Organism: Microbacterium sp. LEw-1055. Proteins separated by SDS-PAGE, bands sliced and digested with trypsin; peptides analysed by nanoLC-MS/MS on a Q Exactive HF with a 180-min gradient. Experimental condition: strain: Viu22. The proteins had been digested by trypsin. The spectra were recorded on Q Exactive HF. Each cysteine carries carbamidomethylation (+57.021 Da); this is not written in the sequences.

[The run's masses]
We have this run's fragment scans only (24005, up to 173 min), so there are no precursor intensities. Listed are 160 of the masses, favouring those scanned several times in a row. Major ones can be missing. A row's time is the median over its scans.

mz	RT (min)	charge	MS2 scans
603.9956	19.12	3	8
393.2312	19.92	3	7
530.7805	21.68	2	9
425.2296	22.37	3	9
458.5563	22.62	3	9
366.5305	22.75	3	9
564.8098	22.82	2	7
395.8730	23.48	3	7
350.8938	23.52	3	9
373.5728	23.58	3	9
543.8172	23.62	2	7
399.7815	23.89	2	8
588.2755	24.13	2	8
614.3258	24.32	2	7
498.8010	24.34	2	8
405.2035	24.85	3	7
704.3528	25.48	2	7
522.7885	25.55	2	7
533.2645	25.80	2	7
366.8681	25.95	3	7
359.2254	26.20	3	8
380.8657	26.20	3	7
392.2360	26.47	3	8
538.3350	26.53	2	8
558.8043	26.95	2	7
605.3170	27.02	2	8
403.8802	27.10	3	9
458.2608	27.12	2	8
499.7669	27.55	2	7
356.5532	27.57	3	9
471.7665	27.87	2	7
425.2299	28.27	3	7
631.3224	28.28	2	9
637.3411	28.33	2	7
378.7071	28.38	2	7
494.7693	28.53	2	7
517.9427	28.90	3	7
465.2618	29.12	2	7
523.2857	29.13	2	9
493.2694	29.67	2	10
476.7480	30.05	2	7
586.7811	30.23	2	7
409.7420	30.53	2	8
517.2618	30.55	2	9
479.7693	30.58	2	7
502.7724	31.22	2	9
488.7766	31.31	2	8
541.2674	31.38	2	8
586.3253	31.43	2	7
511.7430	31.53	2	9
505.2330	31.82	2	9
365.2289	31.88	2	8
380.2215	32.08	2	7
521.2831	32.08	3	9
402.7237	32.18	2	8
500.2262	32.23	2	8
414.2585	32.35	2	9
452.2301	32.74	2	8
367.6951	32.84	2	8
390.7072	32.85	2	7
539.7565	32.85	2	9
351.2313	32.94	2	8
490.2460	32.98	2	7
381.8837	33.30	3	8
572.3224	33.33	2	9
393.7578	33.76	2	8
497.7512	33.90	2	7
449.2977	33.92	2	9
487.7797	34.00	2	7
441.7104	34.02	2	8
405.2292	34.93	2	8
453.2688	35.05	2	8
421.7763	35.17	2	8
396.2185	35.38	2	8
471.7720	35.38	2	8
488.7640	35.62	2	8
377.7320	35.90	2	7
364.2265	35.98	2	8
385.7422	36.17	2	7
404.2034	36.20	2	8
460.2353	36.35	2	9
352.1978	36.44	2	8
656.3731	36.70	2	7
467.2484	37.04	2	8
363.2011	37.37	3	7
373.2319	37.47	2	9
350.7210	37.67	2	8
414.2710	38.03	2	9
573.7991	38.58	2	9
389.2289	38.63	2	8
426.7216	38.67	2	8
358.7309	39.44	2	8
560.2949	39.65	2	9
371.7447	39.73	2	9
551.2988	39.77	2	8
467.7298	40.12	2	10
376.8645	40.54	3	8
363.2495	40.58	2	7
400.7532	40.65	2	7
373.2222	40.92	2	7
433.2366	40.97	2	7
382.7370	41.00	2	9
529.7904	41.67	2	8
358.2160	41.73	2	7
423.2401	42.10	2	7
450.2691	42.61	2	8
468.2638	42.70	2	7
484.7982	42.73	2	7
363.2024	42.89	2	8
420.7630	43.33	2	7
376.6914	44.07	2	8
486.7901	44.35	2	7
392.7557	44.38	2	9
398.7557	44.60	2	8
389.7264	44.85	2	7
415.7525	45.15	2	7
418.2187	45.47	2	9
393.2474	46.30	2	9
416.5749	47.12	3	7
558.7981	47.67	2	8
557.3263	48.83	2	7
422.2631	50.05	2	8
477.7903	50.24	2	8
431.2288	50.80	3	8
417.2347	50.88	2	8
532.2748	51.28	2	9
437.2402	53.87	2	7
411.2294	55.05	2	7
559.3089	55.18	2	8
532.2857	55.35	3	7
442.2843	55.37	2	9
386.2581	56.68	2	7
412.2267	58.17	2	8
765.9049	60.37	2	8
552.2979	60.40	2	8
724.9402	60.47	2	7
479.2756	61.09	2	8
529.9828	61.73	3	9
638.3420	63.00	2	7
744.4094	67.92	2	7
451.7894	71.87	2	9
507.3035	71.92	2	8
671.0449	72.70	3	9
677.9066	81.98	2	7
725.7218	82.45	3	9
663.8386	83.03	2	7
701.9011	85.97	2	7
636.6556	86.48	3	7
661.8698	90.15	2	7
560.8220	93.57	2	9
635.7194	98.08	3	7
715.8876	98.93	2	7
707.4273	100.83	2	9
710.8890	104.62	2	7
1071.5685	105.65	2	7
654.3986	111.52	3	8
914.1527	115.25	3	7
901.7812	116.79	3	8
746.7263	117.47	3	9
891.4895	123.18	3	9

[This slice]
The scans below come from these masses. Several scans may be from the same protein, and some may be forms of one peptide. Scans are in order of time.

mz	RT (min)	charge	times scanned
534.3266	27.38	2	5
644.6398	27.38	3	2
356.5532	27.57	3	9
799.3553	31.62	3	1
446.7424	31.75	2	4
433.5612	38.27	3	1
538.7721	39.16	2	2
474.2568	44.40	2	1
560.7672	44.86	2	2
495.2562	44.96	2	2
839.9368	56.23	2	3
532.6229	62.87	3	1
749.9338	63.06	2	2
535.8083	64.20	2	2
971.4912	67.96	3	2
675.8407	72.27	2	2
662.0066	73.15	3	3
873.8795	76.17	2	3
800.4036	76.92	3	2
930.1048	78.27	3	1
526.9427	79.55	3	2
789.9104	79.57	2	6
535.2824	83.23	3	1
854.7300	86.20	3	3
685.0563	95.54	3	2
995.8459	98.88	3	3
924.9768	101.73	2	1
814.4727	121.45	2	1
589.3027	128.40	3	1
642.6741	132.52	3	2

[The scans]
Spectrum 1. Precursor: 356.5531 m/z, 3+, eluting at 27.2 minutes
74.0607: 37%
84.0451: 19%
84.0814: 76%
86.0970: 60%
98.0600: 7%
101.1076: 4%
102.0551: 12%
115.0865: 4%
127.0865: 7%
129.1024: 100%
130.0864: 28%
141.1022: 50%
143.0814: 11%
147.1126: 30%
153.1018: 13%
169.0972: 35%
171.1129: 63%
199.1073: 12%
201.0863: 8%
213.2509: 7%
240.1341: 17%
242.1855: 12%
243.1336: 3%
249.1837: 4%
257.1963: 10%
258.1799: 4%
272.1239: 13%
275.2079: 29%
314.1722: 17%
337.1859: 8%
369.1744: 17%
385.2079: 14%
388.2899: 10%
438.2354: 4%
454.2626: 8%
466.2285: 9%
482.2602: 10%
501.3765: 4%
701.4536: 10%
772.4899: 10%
Annotation:
147.1126	y1 +K
74.0607	y1²⁺
275.2079	y2 +K
388.2899	y3 +I
501.3765	y4 +L
701.4536	y6 +AE
772.4899	y7 +A
199.1073	b2 +TP
438.2354	b5 +PAA
129.1024	y1-H2O
130.0864	y1-NH3
257.1963	y2-H2O
258.1799	y2-NH3
171.1129	a2
240.1341	PAA internal
272.1239	AAE internal
314.1722	AEL internal
337.1859	PPAA internal
369.1744	PAAE internal
385.2079	AAEL internal
466.2285	PPAAE internal
482.2602	PAAEL internal
84.0451	imm E-H2O
84.0814	imm K-NH3
86.0970	imm L/I
101.1076	imm K
102.0551	imm E
Assignment: TPPAAELIKK
Estimated probability: 99%
From: Large ribosomal subunit protein uL11 (rplK, A0A147F368, Microbacterium testaceum)

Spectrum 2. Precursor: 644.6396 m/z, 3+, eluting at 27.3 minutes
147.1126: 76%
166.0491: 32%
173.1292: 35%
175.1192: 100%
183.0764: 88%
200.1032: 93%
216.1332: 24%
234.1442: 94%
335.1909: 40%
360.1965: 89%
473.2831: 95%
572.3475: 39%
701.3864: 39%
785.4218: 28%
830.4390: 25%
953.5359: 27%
Annotation:
175.1192	y1 +R
360.1965	y3 +AN
473.2831	y4 +I
572.3475	y5 +V
701.3864	y6 +E
830.4390	y7 +E
200.1032	b2 +AQ
183.0764	b2-NH3
Assignment: AQEQGRTDDTEEVIANR
Estimated probability: 90%

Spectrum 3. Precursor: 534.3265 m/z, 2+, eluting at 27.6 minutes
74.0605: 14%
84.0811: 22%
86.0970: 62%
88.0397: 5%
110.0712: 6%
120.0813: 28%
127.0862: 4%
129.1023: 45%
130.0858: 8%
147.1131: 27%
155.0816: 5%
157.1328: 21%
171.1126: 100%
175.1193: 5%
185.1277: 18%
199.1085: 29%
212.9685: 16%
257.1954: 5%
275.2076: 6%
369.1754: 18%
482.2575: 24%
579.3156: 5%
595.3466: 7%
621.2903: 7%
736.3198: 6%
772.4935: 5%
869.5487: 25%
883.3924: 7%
The same neutral mass as scan 1, in a different charge state and at about the same time. Recurring here: that scan's b2, y1, y2 and y7.
Annotation:
147.1131	y1 +K
275.2076	y2 +K
772.4935	y7
869.5487	y8 +P
199.1085	b2 +TP
129.1023	y1-H2O
130.0858	y1-NH3
257.1954	y2-H2O
74.0605	a1
171.1126	a2
369.1754	PAAE internal
579.3156	PPAAEL internal
595.3466	PAAELI internal
84.0811	imm K-NH3
86.0970	imm L/I
Assignment: TPPAAELIKK
Estimated probability: 90%
From: Large ribosomal subunit protein uL11 (rplK, A0A147F368, Microbacterium testaceum)

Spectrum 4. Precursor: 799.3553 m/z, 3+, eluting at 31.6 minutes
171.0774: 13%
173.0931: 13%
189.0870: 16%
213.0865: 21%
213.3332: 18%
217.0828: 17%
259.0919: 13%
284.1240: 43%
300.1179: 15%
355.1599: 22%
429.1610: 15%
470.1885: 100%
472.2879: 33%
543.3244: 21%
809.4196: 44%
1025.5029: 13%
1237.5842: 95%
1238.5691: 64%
Annotation:
472.2879	y4
543.3244	y5 +A
809.4196	y7 +HE
1025.5029	y9 +TD
1237.5842	y11 +PD
189.0870	b2 +TS
171.0774	b2-H2O
300.1179	b3-H2O
429.1610	b4-H2O
173.0931	TA internal
213.0865	DP internal
217.0828	SE internal
259.0919	EE internal
284.1240	PGE internal
355.1599	APGE internal
470.1885	PGEAD internal
Assignment: TSEETAAPGEADPDTDHEAPVTR
Estimated probability: 90%

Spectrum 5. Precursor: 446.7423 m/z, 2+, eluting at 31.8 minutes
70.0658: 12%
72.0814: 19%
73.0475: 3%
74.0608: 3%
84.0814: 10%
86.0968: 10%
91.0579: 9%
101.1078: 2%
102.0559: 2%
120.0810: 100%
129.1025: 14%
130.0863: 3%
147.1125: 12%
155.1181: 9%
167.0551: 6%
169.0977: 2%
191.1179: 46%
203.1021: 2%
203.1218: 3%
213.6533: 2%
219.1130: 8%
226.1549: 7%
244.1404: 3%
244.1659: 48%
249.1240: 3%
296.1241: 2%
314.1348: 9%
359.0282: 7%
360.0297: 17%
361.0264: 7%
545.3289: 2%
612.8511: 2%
Annotation:
147.1125	y1 +K
244.1659	y2 +P
545.3289	y5 +TTV
219.1130	b2 +AF
129.1025	y1-H2O
130.0863	y1-NH3
226.1549	y2-H2O
191.1179	a2
203.1021	TT internal
70.0658	imm P
72.0814	imm V
74.0608	imm T
84.0814	imm K-NH3
101.1078	imm K
102.0559	imm E
120.0810	imm F
Assignment: AFETTVPK
Estimated probability: 98%

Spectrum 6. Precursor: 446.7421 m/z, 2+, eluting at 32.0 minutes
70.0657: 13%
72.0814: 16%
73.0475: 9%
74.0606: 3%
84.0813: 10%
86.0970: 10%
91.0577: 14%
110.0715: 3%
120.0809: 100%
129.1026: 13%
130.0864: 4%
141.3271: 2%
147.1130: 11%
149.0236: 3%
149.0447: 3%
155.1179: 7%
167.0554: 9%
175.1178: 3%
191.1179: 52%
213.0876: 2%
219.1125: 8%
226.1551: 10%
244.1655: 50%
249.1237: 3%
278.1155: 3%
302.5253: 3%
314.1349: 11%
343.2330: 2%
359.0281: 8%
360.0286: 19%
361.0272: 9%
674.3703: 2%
Same precursor as scan 5 and at about the same time. Shared peaks include scan 5's b2, y1 and y2.
Annotation:
147.1130	y1 +K
244.1655	y2 +P
343.2330	y3 +V
674.3703	y6 +ETT
219.1125	b2 +AF
129.1026	y1-H2O
130.0864	y1-NH3
226.1551	y2-H2O
191.1179	a2
70.0657	imm P
72.0814	imm V
74.0606	imm T
84.0813	imm K-NH3
120.0809	imm F
Assignment: AFETTVPK
Estimated probability: 98%

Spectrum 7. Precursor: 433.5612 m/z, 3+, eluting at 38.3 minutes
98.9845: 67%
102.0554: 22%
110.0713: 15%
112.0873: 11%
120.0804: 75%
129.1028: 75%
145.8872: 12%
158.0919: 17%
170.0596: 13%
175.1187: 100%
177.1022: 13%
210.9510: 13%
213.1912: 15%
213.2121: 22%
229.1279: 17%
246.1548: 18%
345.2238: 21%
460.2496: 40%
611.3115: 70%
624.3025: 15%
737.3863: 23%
Annotation:
175.1187	y1 +R
246.1548	y2 +A
345.2238	y3 +V
460.2496	y4 +D
611.3115	b5
158.0919	y1-NH3
229.1279	y2-NH3
102.0554	imm E
112.0873	imm R-NH3
Assignment: LREPDVEDVAR
Estimated probability: 99%

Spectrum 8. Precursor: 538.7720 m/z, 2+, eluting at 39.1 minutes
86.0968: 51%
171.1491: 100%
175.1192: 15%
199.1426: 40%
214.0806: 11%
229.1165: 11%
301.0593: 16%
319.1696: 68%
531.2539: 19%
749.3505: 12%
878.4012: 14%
Annotation:
175.1192	y1 +R
319.1696	y3 +GS
531.2539	y5 +PD
749.3505	y7 +FA
878.4012	y8 +E
199.1426	b2 +VV
171.1491	a2
229.1165	VE internal
Assignment: VVEFAPDGSR
Estimated probability: 99%

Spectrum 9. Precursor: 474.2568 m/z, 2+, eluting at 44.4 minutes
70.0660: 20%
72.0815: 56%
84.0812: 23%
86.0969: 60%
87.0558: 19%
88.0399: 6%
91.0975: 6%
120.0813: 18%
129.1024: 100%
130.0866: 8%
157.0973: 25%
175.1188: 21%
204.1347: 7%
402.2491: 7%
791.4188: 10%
Annotation:
175.1188	y1 +R
402.2491	y3 +NL
791.4188	y6 +NFQ
157.0973	b2 +GV
129.1024	a2
72.0815	imm V
86.0969	imm L/I
87.0558	imm N
120.0813	imm F
Assignment: GVNFQNLR
Estimated probability: 85%

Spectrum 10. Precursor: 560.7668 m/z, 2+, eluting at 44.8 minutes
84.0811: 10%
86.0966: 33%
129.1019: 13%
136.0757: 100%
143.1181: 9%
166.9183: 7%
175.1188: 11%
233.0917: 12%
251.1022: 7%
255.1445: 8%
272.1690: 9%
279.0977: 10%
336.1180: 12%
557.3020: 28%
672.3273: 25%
Annotation:
175.1188	y1 +R
272.1690	y2 +P
557.3020	y5 +GEV
672.3273	y6 +D
279.0977	b2 +YD
336.1180	b3 +G
255.1445	y2-NH3
251.1022	a2
86.0966	imm L/I
136.0757	imm Y
Assignment: YDGIDGEVPR
Estimated probability: 99%

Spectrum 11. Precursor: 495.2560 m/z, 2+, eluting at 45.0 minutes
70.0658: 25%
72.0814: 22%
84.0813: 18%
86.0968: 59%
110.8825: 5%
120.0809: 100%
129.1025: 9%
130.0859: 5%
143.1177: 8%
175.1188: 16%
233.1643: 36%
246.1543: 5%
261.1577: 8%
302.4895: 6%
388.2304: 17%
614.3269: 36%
Annotation:
175.1188	y1 +R
246.1543	y2 +A
388.2304	y4 +AA
614.3269	y6 +PE
261.1577	b2 +FL
233.1643	a2
70.0658	imm P
86.0968	imm L/I
120.0809	imm F
Assignment: FLDPEAAAR
Estimated probability: 99%

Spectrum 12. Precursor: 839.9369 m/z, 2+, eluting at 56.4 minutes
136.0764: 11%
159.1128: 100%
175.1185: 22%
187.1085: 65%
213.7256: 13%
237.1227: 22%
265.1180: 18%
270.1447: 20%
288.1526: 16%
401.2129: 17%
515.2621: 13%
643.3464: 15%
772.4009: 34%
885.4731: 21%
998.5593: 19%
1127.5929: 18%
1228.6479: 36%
Annotation:
175.1185	y1 +R
401.2129	y3 +PE
515.2621	y4 +N
643.3464	y5 +K
772.4009	y6 +E
885.4731	y7 +L
998.5593	y8 +L
1127.5929	y9 +E
1228.6479	y10 +T
187.1085	b2 +SV
288.1526	b3 +T
270.1447	b3-H2O
159.1128	a2
237.1227	TY-CO internal
265.1180	TY internal
136.0764	imm Y
Assignment: SVTYTELLEKNPER
Estimated probability: 99%

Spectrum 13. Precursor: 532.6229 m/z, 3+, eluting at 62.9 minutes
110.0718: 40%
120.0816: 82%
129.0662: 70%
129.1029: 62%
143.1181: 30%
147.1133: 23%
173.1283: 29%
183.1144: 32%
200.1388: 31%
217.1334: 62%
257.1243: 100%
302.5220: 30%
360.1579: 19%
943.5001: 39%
Annotation:
147.1133	y1 +K
943.5001	y8
129.0662	b2 +GA
257.1243	b3 +Q
129.1029	y1-H2O
360.1579	PFD internal
110.0718	imm H
120.0816	imm F
Assignment: GAQVLSPFDAVHVQK
Estimated probability: 90%

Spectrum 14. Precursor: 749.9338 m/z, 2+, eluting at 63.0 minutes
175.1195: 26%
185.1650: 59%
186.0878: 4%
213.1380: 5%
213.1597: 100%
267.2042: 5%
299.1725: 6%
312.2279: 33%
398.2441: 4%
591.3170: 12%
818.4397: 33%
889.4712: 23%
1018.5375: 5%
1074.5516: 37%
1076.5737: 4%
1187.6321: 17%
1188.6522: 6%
Annotation:
175.1195	y1 +R
591.3170	y5
818.4397	y8 +GAV
889.4712	y9 +A
1074.5516	y11 +GQ
1187.6321	y12 +L
213.1597	b2 +IV
312.2279	b3 +V
185.1650	a2
186.0878	GQ internal
299.1725	LGQ internal
Assignment: IVVLGQAGAVSETVR
Estimated probability: 99%

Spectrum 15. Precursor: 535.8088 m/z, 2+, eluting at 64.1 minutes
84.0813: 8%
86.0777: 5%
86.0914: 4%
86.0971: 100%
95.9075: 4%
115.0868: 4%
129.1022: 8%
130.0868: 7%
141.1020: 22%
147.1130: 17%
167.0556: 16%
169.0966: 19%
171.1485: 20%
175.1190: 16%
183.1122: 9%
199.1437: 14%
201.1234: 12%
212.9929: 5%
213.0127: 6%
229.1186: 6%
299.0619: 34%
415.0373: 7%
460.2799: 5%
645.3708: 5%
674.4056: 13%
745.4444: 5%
Annotation:
147.1130	y1 +K
460.2799	y4 +EAL
674.4056	y6 +TI
745.4444	y7 +A
229.1186	b2 +ID
129.1022	y1-H2O
130.0868	y1-NH3
201.1234	a2
141.1020	PA-CO internal
169.0966	PA internal
84.0813	imm K-NH3
86.0971	imm L/I
Assignment: IDPATIEALK
Estimated probability: 99%
From: Fasciclin domain-containing protein (NMQ05_13800, A0ACD4B3F6, Microbacterium maritypicum)

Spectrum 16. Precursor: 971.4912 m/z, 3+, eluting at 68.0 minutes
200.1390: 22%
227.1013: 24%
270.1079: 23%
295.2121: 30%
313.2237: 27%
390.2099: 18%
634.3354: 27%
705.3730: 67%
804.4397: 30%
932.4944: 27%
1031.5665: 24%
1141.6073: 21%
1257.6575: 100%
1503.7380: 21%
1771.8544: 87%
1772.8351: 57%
Annotation:
390.2099	y3 +SQR
634.3354	y5 +ML
705.3730	y6 +A
804.4397	y7 +V
932.4944	y8 +Q
1031.5665	y9 +V
1257.6575	y11 +PE
1771.8544	y17
200.1390	b2 +KA
313.2237	b3 +I
1141.6073	b10
295.2121	b3-H2O
227.1013	PE internal
270.1079	PGD internal
Assignment: KAIIDQYATHPGDTGSPEVQVAMLSQR
Estimated probability: 90%

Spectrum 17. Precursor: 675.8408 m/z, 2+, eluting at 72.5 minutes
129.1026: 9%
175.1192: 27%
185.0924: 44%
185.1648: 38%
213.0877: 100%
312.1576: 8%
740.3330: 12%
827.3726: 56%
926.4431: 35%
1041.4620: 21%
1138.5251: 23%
Annotation:
175.1192	y1 +R
740.3330	y6
827.3726	y7 +S
926.4431	y8 +V
1041.4620	y9 +D
1138.5251	y10 +P
185.1648	a2
185.0924	PD-CO internal
213.0877	PD internal
312.1576	VPD internal
Assignment: IVPDVSGMTFER
Estimated probability: 99%

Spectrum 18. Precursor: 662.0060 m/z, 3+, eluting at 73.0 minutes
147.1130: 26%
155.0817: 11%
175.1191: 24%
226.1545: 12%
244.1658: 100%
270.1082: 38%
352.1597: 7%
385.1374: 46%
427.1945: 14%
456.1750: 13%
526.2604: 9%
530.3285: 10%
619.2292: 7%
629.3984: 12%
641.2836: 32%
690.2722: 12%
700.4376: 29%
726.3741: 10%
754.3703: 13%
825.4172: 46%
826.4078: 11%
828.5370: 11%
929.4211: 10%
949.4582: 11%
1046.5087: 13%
Annotation:
147.1130	y1 +K
244.1658	y2 +P
949.4582	y9
1046.5087	y10 +P
427.1945	b4
526.2604	b5 +V
641.2836	b6 +D
754.3703	b7 +L
825.4172	b8 +A
226.1545	y2-H2O
726.3741	a7
155.0817	PG internal
270.1082	PGD internal
352.1597	HVD internal
385.1374	PGDD internal
619.2292	PGDDAY internal
Assignment: TSTHVDLALPGDDAYALPK
Estimated probability: 99%
Probably co-isolated: KALEEADGDVEKAVEILR [z=3] - y1 175.1191, y4 530.3285, y5 629.3984, y6 700.4376, b9 929.4211

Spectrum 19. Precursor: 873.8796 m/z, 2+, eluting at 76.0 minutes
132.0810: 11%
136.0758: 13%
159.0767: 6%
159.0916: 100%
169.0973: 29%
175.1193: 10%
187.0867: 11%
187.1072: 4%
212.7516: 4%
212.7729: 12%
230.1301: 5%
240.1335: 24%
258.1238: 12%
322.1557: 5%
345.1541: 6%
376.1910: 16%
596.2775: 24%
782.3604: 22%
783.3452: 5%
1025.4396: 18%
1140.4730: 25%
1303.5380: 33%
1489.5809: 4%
Annotation:
175.1193	y1 +R
376.1910	y3 +SN
596.2775	y5 +GY
782.3604	y6 +W
1025.4396	y8 +NE
1140.4730	y9 +D
1303.5380	y10 +Y
187.1072	b2 +VS
169.0973	b2-H2O
240.1335	b3-H2O
159.0767	SA internal
230.1301	AW-CO internal
258.1238	AW internal
345.1541	SAW internal
136.0758	imm Y
159.0916	imm W
Assignment: VSAWYDNEWGYSNR
Estimated probability: 99%

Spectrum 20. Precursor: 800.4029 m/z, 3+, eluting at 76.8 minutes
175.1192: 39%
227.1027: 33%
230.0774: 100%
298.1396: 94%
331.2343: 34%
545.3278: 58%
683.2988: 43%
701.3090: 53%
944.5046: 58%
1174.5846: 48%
Annotation:
331.2343	y3 +ALK
545.3278	y5 +VD
944.5046	y9
1174.5846	y11 +TE
230.0774	b2 +DN
701.3090	b6
683.2988	b6-H2O
227.1027	PE internal
298.1396	PEA internal
Assignment: DNDDKLPEAVKTEVQGDVDALK
Estimated probability: 90%

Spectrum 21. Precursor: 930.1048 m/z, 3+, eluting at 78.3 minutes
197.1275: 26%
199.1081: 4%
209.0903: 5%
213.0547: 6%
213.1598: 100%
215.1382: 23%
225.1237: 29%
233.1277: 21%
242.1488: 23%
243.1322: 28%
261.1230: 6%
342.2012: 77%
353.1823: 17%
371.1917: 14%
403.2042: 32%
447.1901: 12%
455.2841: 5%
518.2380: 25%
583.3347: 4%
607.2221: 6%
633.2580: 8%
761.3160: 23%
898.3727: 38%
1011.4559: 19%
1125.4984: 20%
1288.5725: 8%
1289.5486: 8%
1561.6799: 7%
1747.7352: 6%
Annotation:
403.2042	y3 +NNR
633.2580	y5 +DD
761.3160	y6 +Q
898.3727	y7 +H
1011.4559	y8 +L
1125.4984	y9 +N
1288.5725	y10 +Y
1561.6799	y12 +CL
1747.7352	y14 +GE
213.1598	b2 +VI
342.2012	b3 +E
455.2841	b4 +L
199.1081	PT internal
215.1382	IE-CO internal
225.1237	IE-H2O internal
233.1277	PY-CO internal
242.1488	LQ internal
243.1322	IE internal
261.1230	PY internal
353.1823	ELQ-H2O internal
371.1917	ELQ internal
Assignment: VIELQPTPYGECLYNLHQDDNNR
Estimated probability: 99%

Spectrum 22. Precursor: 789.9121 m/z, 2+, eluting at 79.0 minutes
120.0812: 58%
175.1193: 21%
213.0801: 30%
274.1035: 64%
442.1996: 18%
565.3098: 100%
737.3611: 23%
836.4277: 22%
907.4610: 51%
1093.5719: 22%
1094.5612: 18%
Annotation:
175.1193	y1 +R
565.3098	y5
737.3611	y7 +GD
836.4277	y8 +V
907.4610	y9 +A
1093.5719	y11 +SV
274.1035	b3 +SGE
Assignment: SGEVLSVAVGDGYLGR
Estimated probability: 90%

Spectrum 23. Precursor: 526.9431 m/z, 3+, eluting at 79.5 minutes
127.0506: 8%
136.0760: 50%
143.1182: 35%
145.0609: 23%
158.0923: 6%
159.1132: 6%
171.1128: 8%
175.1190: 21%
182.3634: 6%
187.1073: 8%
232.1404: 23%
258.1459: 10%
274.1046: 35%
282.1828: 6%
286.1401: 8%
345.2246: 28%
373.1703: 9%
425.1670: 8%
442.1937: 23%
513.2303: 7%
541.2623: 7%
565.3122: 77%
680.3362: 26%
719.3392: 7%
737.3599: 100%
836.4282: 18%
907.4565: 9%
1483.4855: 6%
Same neutral mass as scan 22, at another charge and at about the same time. Recurring here: scan 22's b3, y1, y5, y7, y8 and y9.
Annotation:
175.1190	y1 +R
232.1404	y2 +G
345.2246	y3 +L
565.3122	y5 +GY
680.3362	y6 +D
737.3599	y7 +G
836.4282	y8 +V
907.4565	y9 +A
145.0609	b2 +SG
274.1046	b3 +E
373.1703	b4 +V
158.0923	y1-NH3
719.3392	y7-H2O
127.0506	b2-H2O
143.1182	VA-CO internal
159.1132	SV-CO internal
171.1128	VA internal
187.1073	SV internal
258.1459	SVA internal
286.1401	GEV internal
136.0760	imm Y
Assignment: SGEVLSVAVGDGYLGR
Estimated probability: 99%

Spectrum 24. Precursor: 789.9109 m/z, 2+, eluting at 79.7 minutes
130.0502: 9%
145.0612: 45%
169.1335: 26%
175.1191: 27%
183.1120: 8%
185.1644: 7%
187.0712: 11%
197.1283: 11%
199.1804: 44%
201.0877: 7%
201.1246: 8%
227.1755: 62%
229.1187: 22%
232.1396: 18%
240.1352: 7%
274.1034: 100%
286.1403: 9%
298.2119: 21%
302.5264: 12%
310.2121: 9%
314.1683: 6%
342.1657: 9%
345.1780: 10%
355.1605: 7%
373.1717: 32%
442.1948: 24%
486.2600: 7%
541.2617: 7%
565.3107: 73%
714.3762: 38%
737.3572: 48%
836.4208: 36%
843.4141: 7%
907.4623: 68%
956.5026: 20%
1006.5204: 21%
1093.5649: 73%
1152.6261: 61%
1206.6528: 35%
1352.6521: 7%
Same neutral mass as scan 23, in a different charge state and at about the same time. Shared peaks include scan 23's b3, b4, y1, y2, y5, y7, y8 and y9.
Annotation:
175.1191	y1 +R
232.1396	y2 +G
565.3107	y5 +GYL
737.3572	y7 +GD
836.4208	y8 +V
907.4623	y9 +A
1006.5204	y10 +V
1093.5649	y11 +S
1206.6528	y12 +L
145.0612	b2 +SG
274.1034	b3 +E
373.1717	b4 +V
486.2600	b5 +L
355.1605	b4-H2O
345.1780	a4
183.1120	LS-H2O internal
187.0712	GE internal
201.1246	LS internal
229.1187	EV internal
286.1403	GEV internal
Assignment: SGEVLSVAVGDGYLGR
Estimated probability: 99%
Probably co-isolated: LLAEPVLEPAEIER [z=2] - b2 227.1755, b3 298.2119, y6 714.3762, y8 956.5026, y10 1152.6261

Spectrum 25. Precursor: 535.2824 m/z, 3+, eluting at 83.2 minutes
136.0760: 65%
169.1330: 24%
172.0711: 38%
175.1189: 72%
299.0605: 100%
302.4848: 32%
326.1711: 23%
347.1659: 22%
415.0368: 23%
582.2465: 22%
Annotation:
175.1189	y1 +R
582.2465	y4 +YED
172.0711	b2 +GN
326.1711	PVE internal
136.0760	imm Y
Assignment: GNVIPVEITVYEDR
Estimated probability: 60%
From: Large ribosomal subunit protein uL11 (rplK, A0A147F368, Microbacterium testaceum), if the peptide is right

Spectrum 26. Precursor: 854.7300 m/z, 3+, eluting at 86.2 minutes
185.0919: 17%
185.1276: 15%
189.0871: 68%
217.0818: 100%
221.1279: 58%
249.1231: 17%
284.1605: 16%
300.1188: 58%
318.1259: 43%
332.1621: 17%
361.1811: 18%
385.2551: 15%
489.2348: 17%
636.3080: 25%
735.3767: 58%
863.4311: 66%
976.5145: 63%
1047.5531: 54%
Annotation: no ion series assigned
Assignment: no confident match

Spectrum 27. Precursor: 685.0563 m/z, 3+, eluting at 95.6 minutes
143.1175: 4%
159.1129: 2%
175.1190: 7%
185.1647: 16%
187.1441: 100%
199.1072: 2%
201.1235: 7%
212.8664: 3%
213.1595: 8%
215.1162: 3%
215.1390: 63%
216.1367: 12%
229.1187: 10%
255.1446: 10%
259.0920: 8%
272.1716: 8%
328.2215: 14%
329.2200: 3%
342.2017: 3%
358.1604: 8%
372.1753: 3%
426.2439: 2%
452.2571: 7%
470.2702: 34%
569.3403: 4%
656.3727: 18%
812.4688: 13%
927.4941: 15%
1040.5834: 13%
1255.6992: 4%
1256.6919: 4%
Annotation:
175.1190	y1 +R
272.1716	y2 +P
470.2702	y4 +PT
569.3403	y5 +V
656.3727	y6 +S
812.4688	y8 +GV
927.4941	y9 +D
1255.6992	y12 +SKI
215.1390	b2 +TL
328.2215	b3 +I
255.1446	y2-NH3
452.2571	y4-H2O
187.1441	a2
185.1647	IV-CO internal
199.1072	PT internal
201.1235	LS internal
213.1595	IV internal
229.1187	VE internal
259.0920	EE internal
329.2200	LSK internal
342.2017	IVE internal
358.1604	VEE internal
372.1753	EEL internal
1256.6919	y12 iso1
Assignment: TLIVEELSKIDGVSVPTPR
Estimated probability: 99%

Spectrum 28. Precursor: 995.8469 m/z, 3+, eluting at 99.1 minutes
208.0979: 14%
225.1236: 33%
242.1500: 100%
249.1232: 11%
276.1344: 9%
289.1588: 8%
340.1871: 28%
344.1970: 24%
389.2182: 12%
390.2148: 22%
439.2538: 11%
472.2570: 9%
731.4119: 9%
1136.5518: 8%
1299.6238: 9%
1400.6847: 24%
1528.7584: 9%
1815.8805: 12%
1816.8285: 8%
Annotation:
289.1588	y3 +GGR
390.2148	y4 +T
731.4119	y7 +NKV
1136.5518	y10 +EFE
1299.6238	y11 +Y
1400.6847	y12 +T
1528.7584	y13 +K
1815.8805	y16 +TAD
242.1500	b2 +IQ
389.2182	b3 +F
225.1236	b2-NH3
472.2570	b4-H2O
249.1232	FT internal
276.1344	QF internal
340.1871	IEP internal
439.2538	PLEV internal
Assignment: IQFTIEPLEVTADKTYEFENKVTGGR
Estimated probability: 90%

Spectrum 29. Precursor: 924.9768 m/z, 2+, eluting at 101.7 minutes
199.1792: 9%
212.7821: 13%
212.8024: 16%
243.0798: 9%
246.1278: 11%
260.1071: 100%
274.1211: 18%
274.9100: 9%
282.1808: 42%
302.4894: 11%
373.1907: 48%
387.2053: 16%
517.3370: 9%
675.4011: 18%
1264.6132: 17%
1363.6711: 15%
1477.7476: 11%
Annotation:
517.3370	y5
675.4011	y7 +TG
1264.6132	y12
1363.6711	y13 +V
260.1071	b2 +VC
373.1907	b3 +L
387.2053	y8-NH3²⁺
246.1278	CL-CO internal
274.1211	CL internal
Assignment: VCLLVDDMIDTGGTIVK
Estimated probability: 90%

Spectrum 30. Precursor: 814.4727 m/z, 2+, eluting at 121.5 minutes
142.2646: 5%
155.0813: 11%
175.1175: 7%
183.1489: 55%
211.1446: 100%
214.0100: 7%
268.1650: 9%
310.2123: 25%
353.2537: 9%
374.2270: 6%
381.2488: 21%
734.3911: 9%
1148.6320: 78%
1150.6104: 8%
Annotation:
175.1175	y1 +R
734.3911	y5
1148.6320	y9
268.1650	b3 +VAP
381.2488	b4 +L
353.2537	a4
310.2123	PLV internal
Assignment: VAPLVPGFLPWYLR
Estimated probability: 90%

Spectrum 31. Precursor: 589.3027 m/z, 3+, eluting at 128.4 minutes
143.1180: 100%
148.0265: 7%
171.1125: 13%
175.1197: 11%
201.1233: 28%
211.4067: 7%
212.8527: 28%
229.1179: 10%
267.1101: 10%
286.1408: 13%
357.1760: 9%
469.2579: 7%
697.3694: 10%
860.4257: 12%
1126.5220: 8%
Annotation:
175.1197	y1 +R
469.2579	y3 +FF
697.3694	y5 +LD
860.4257	y6 +Y
171.1125	b2 +GL
286.1408	b3 +D
143.1180	a2
201.1233	LD-CO internal
229.1179	LD internal
267.1101	EH internal
357.1760	DLAG internal
Assignment: GLDLAGIEHYLDFFR
Estimated probability: 99%

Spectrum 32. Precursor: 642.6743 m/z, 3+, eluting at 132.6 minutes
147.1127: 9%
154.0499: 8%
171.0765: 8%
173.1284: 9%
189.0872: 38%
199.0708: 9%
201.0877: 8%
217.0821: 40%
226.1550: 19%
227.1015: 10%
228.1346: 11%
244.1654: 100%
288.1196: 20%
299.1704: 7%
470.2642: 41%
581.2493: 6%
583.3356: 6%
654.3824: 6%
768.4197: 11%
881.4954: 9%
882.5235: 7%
Annotation:
147.1127	y1 +K
244.1654	y2 +P
470.2642	y4 +PE
583.3356	y5 +L
654.3824	y6 +A
768.4197	y7 +N
881.4954	y8 +L
217.0821	b2 +SE
288.1196	b3 +A
226.1550	y2-H2O
199.0708	b2-H2O
189.0872	a2
201.0877	EA internal
227.1015	PE internal
228.1346	LN internal
299.1704	LNA internal
Assignment: SEAESLLDTVLNALPEPK
Estimated probability: 99%

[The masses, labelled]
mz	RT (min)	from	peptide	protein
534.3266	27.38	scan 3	TPPAAELIKK	rplK
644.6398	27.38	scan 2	AQEQGRTDDTEEVIANR	-
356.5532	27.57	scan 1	TPPAAELIKK	rplK
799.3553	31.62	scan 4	TSEETAAPGEADPDTDHEAPVTR	-
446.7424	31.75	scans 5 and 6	AFETTVPK	-
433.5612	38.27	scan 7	LREPDVEDVAR	-
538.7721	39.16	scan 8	VVEFAPDGSR	-
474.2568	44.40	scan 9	GVNFQNLR	-
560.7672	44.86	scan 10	YDGIDGEVPR	-
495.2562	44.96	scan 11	FLDPEAAAR	-
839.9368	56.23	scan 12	SVTYTELLEKNPER	-
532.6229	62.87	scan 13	GAQVLSPFDAVHVQK	-
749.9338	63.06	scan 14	IVVLGQAGAVSETVR	-
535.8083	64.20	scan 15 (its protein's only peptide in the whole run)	IDPATIEALK	Fasciclin domain-containing protein (A0ACD4B3F6) (rests on one peptide)
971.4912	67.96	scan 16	KAIIDQYATHPGDTGSPEVQVAMLSQR	-
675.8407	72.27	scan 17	IVPDVSGMTFER	-
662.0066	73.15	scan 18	TSTHVDLALPGDDAYALPK	-
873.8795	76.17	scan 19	VSAWYDNEWGYSNR	-
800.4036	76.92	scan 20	DNDDKLPEAVKTEVQGDVDALK	-
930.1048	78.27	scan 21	VIELQPTPYGECLYNLHQDDNNR	-
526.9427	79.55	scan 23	SGEVLSVAVGDGYLGR	-
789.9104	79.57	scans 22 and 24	SGEVLSVAVGDGYLGR	-
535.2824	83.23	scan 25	GNVIPVEITVYEDR (uncertain)	rplK, if the peptide is right
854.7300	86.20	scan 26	not assigned	-
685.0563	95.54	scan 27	TLIVEELSKIDGVSVPTPR	-
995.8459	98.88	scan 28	IQFTIEPLEVTADKTYEFENKVTGGR	-
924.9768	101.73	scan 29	VCLLVDDMIDTGGTIVK	-
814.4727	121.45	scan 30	VAPLVPGFLPWYLR	-
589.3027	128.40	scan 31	GLDLAGIEHYLDFFR	-
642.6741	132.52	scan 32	SEAESLLDTVLNALPEPK	-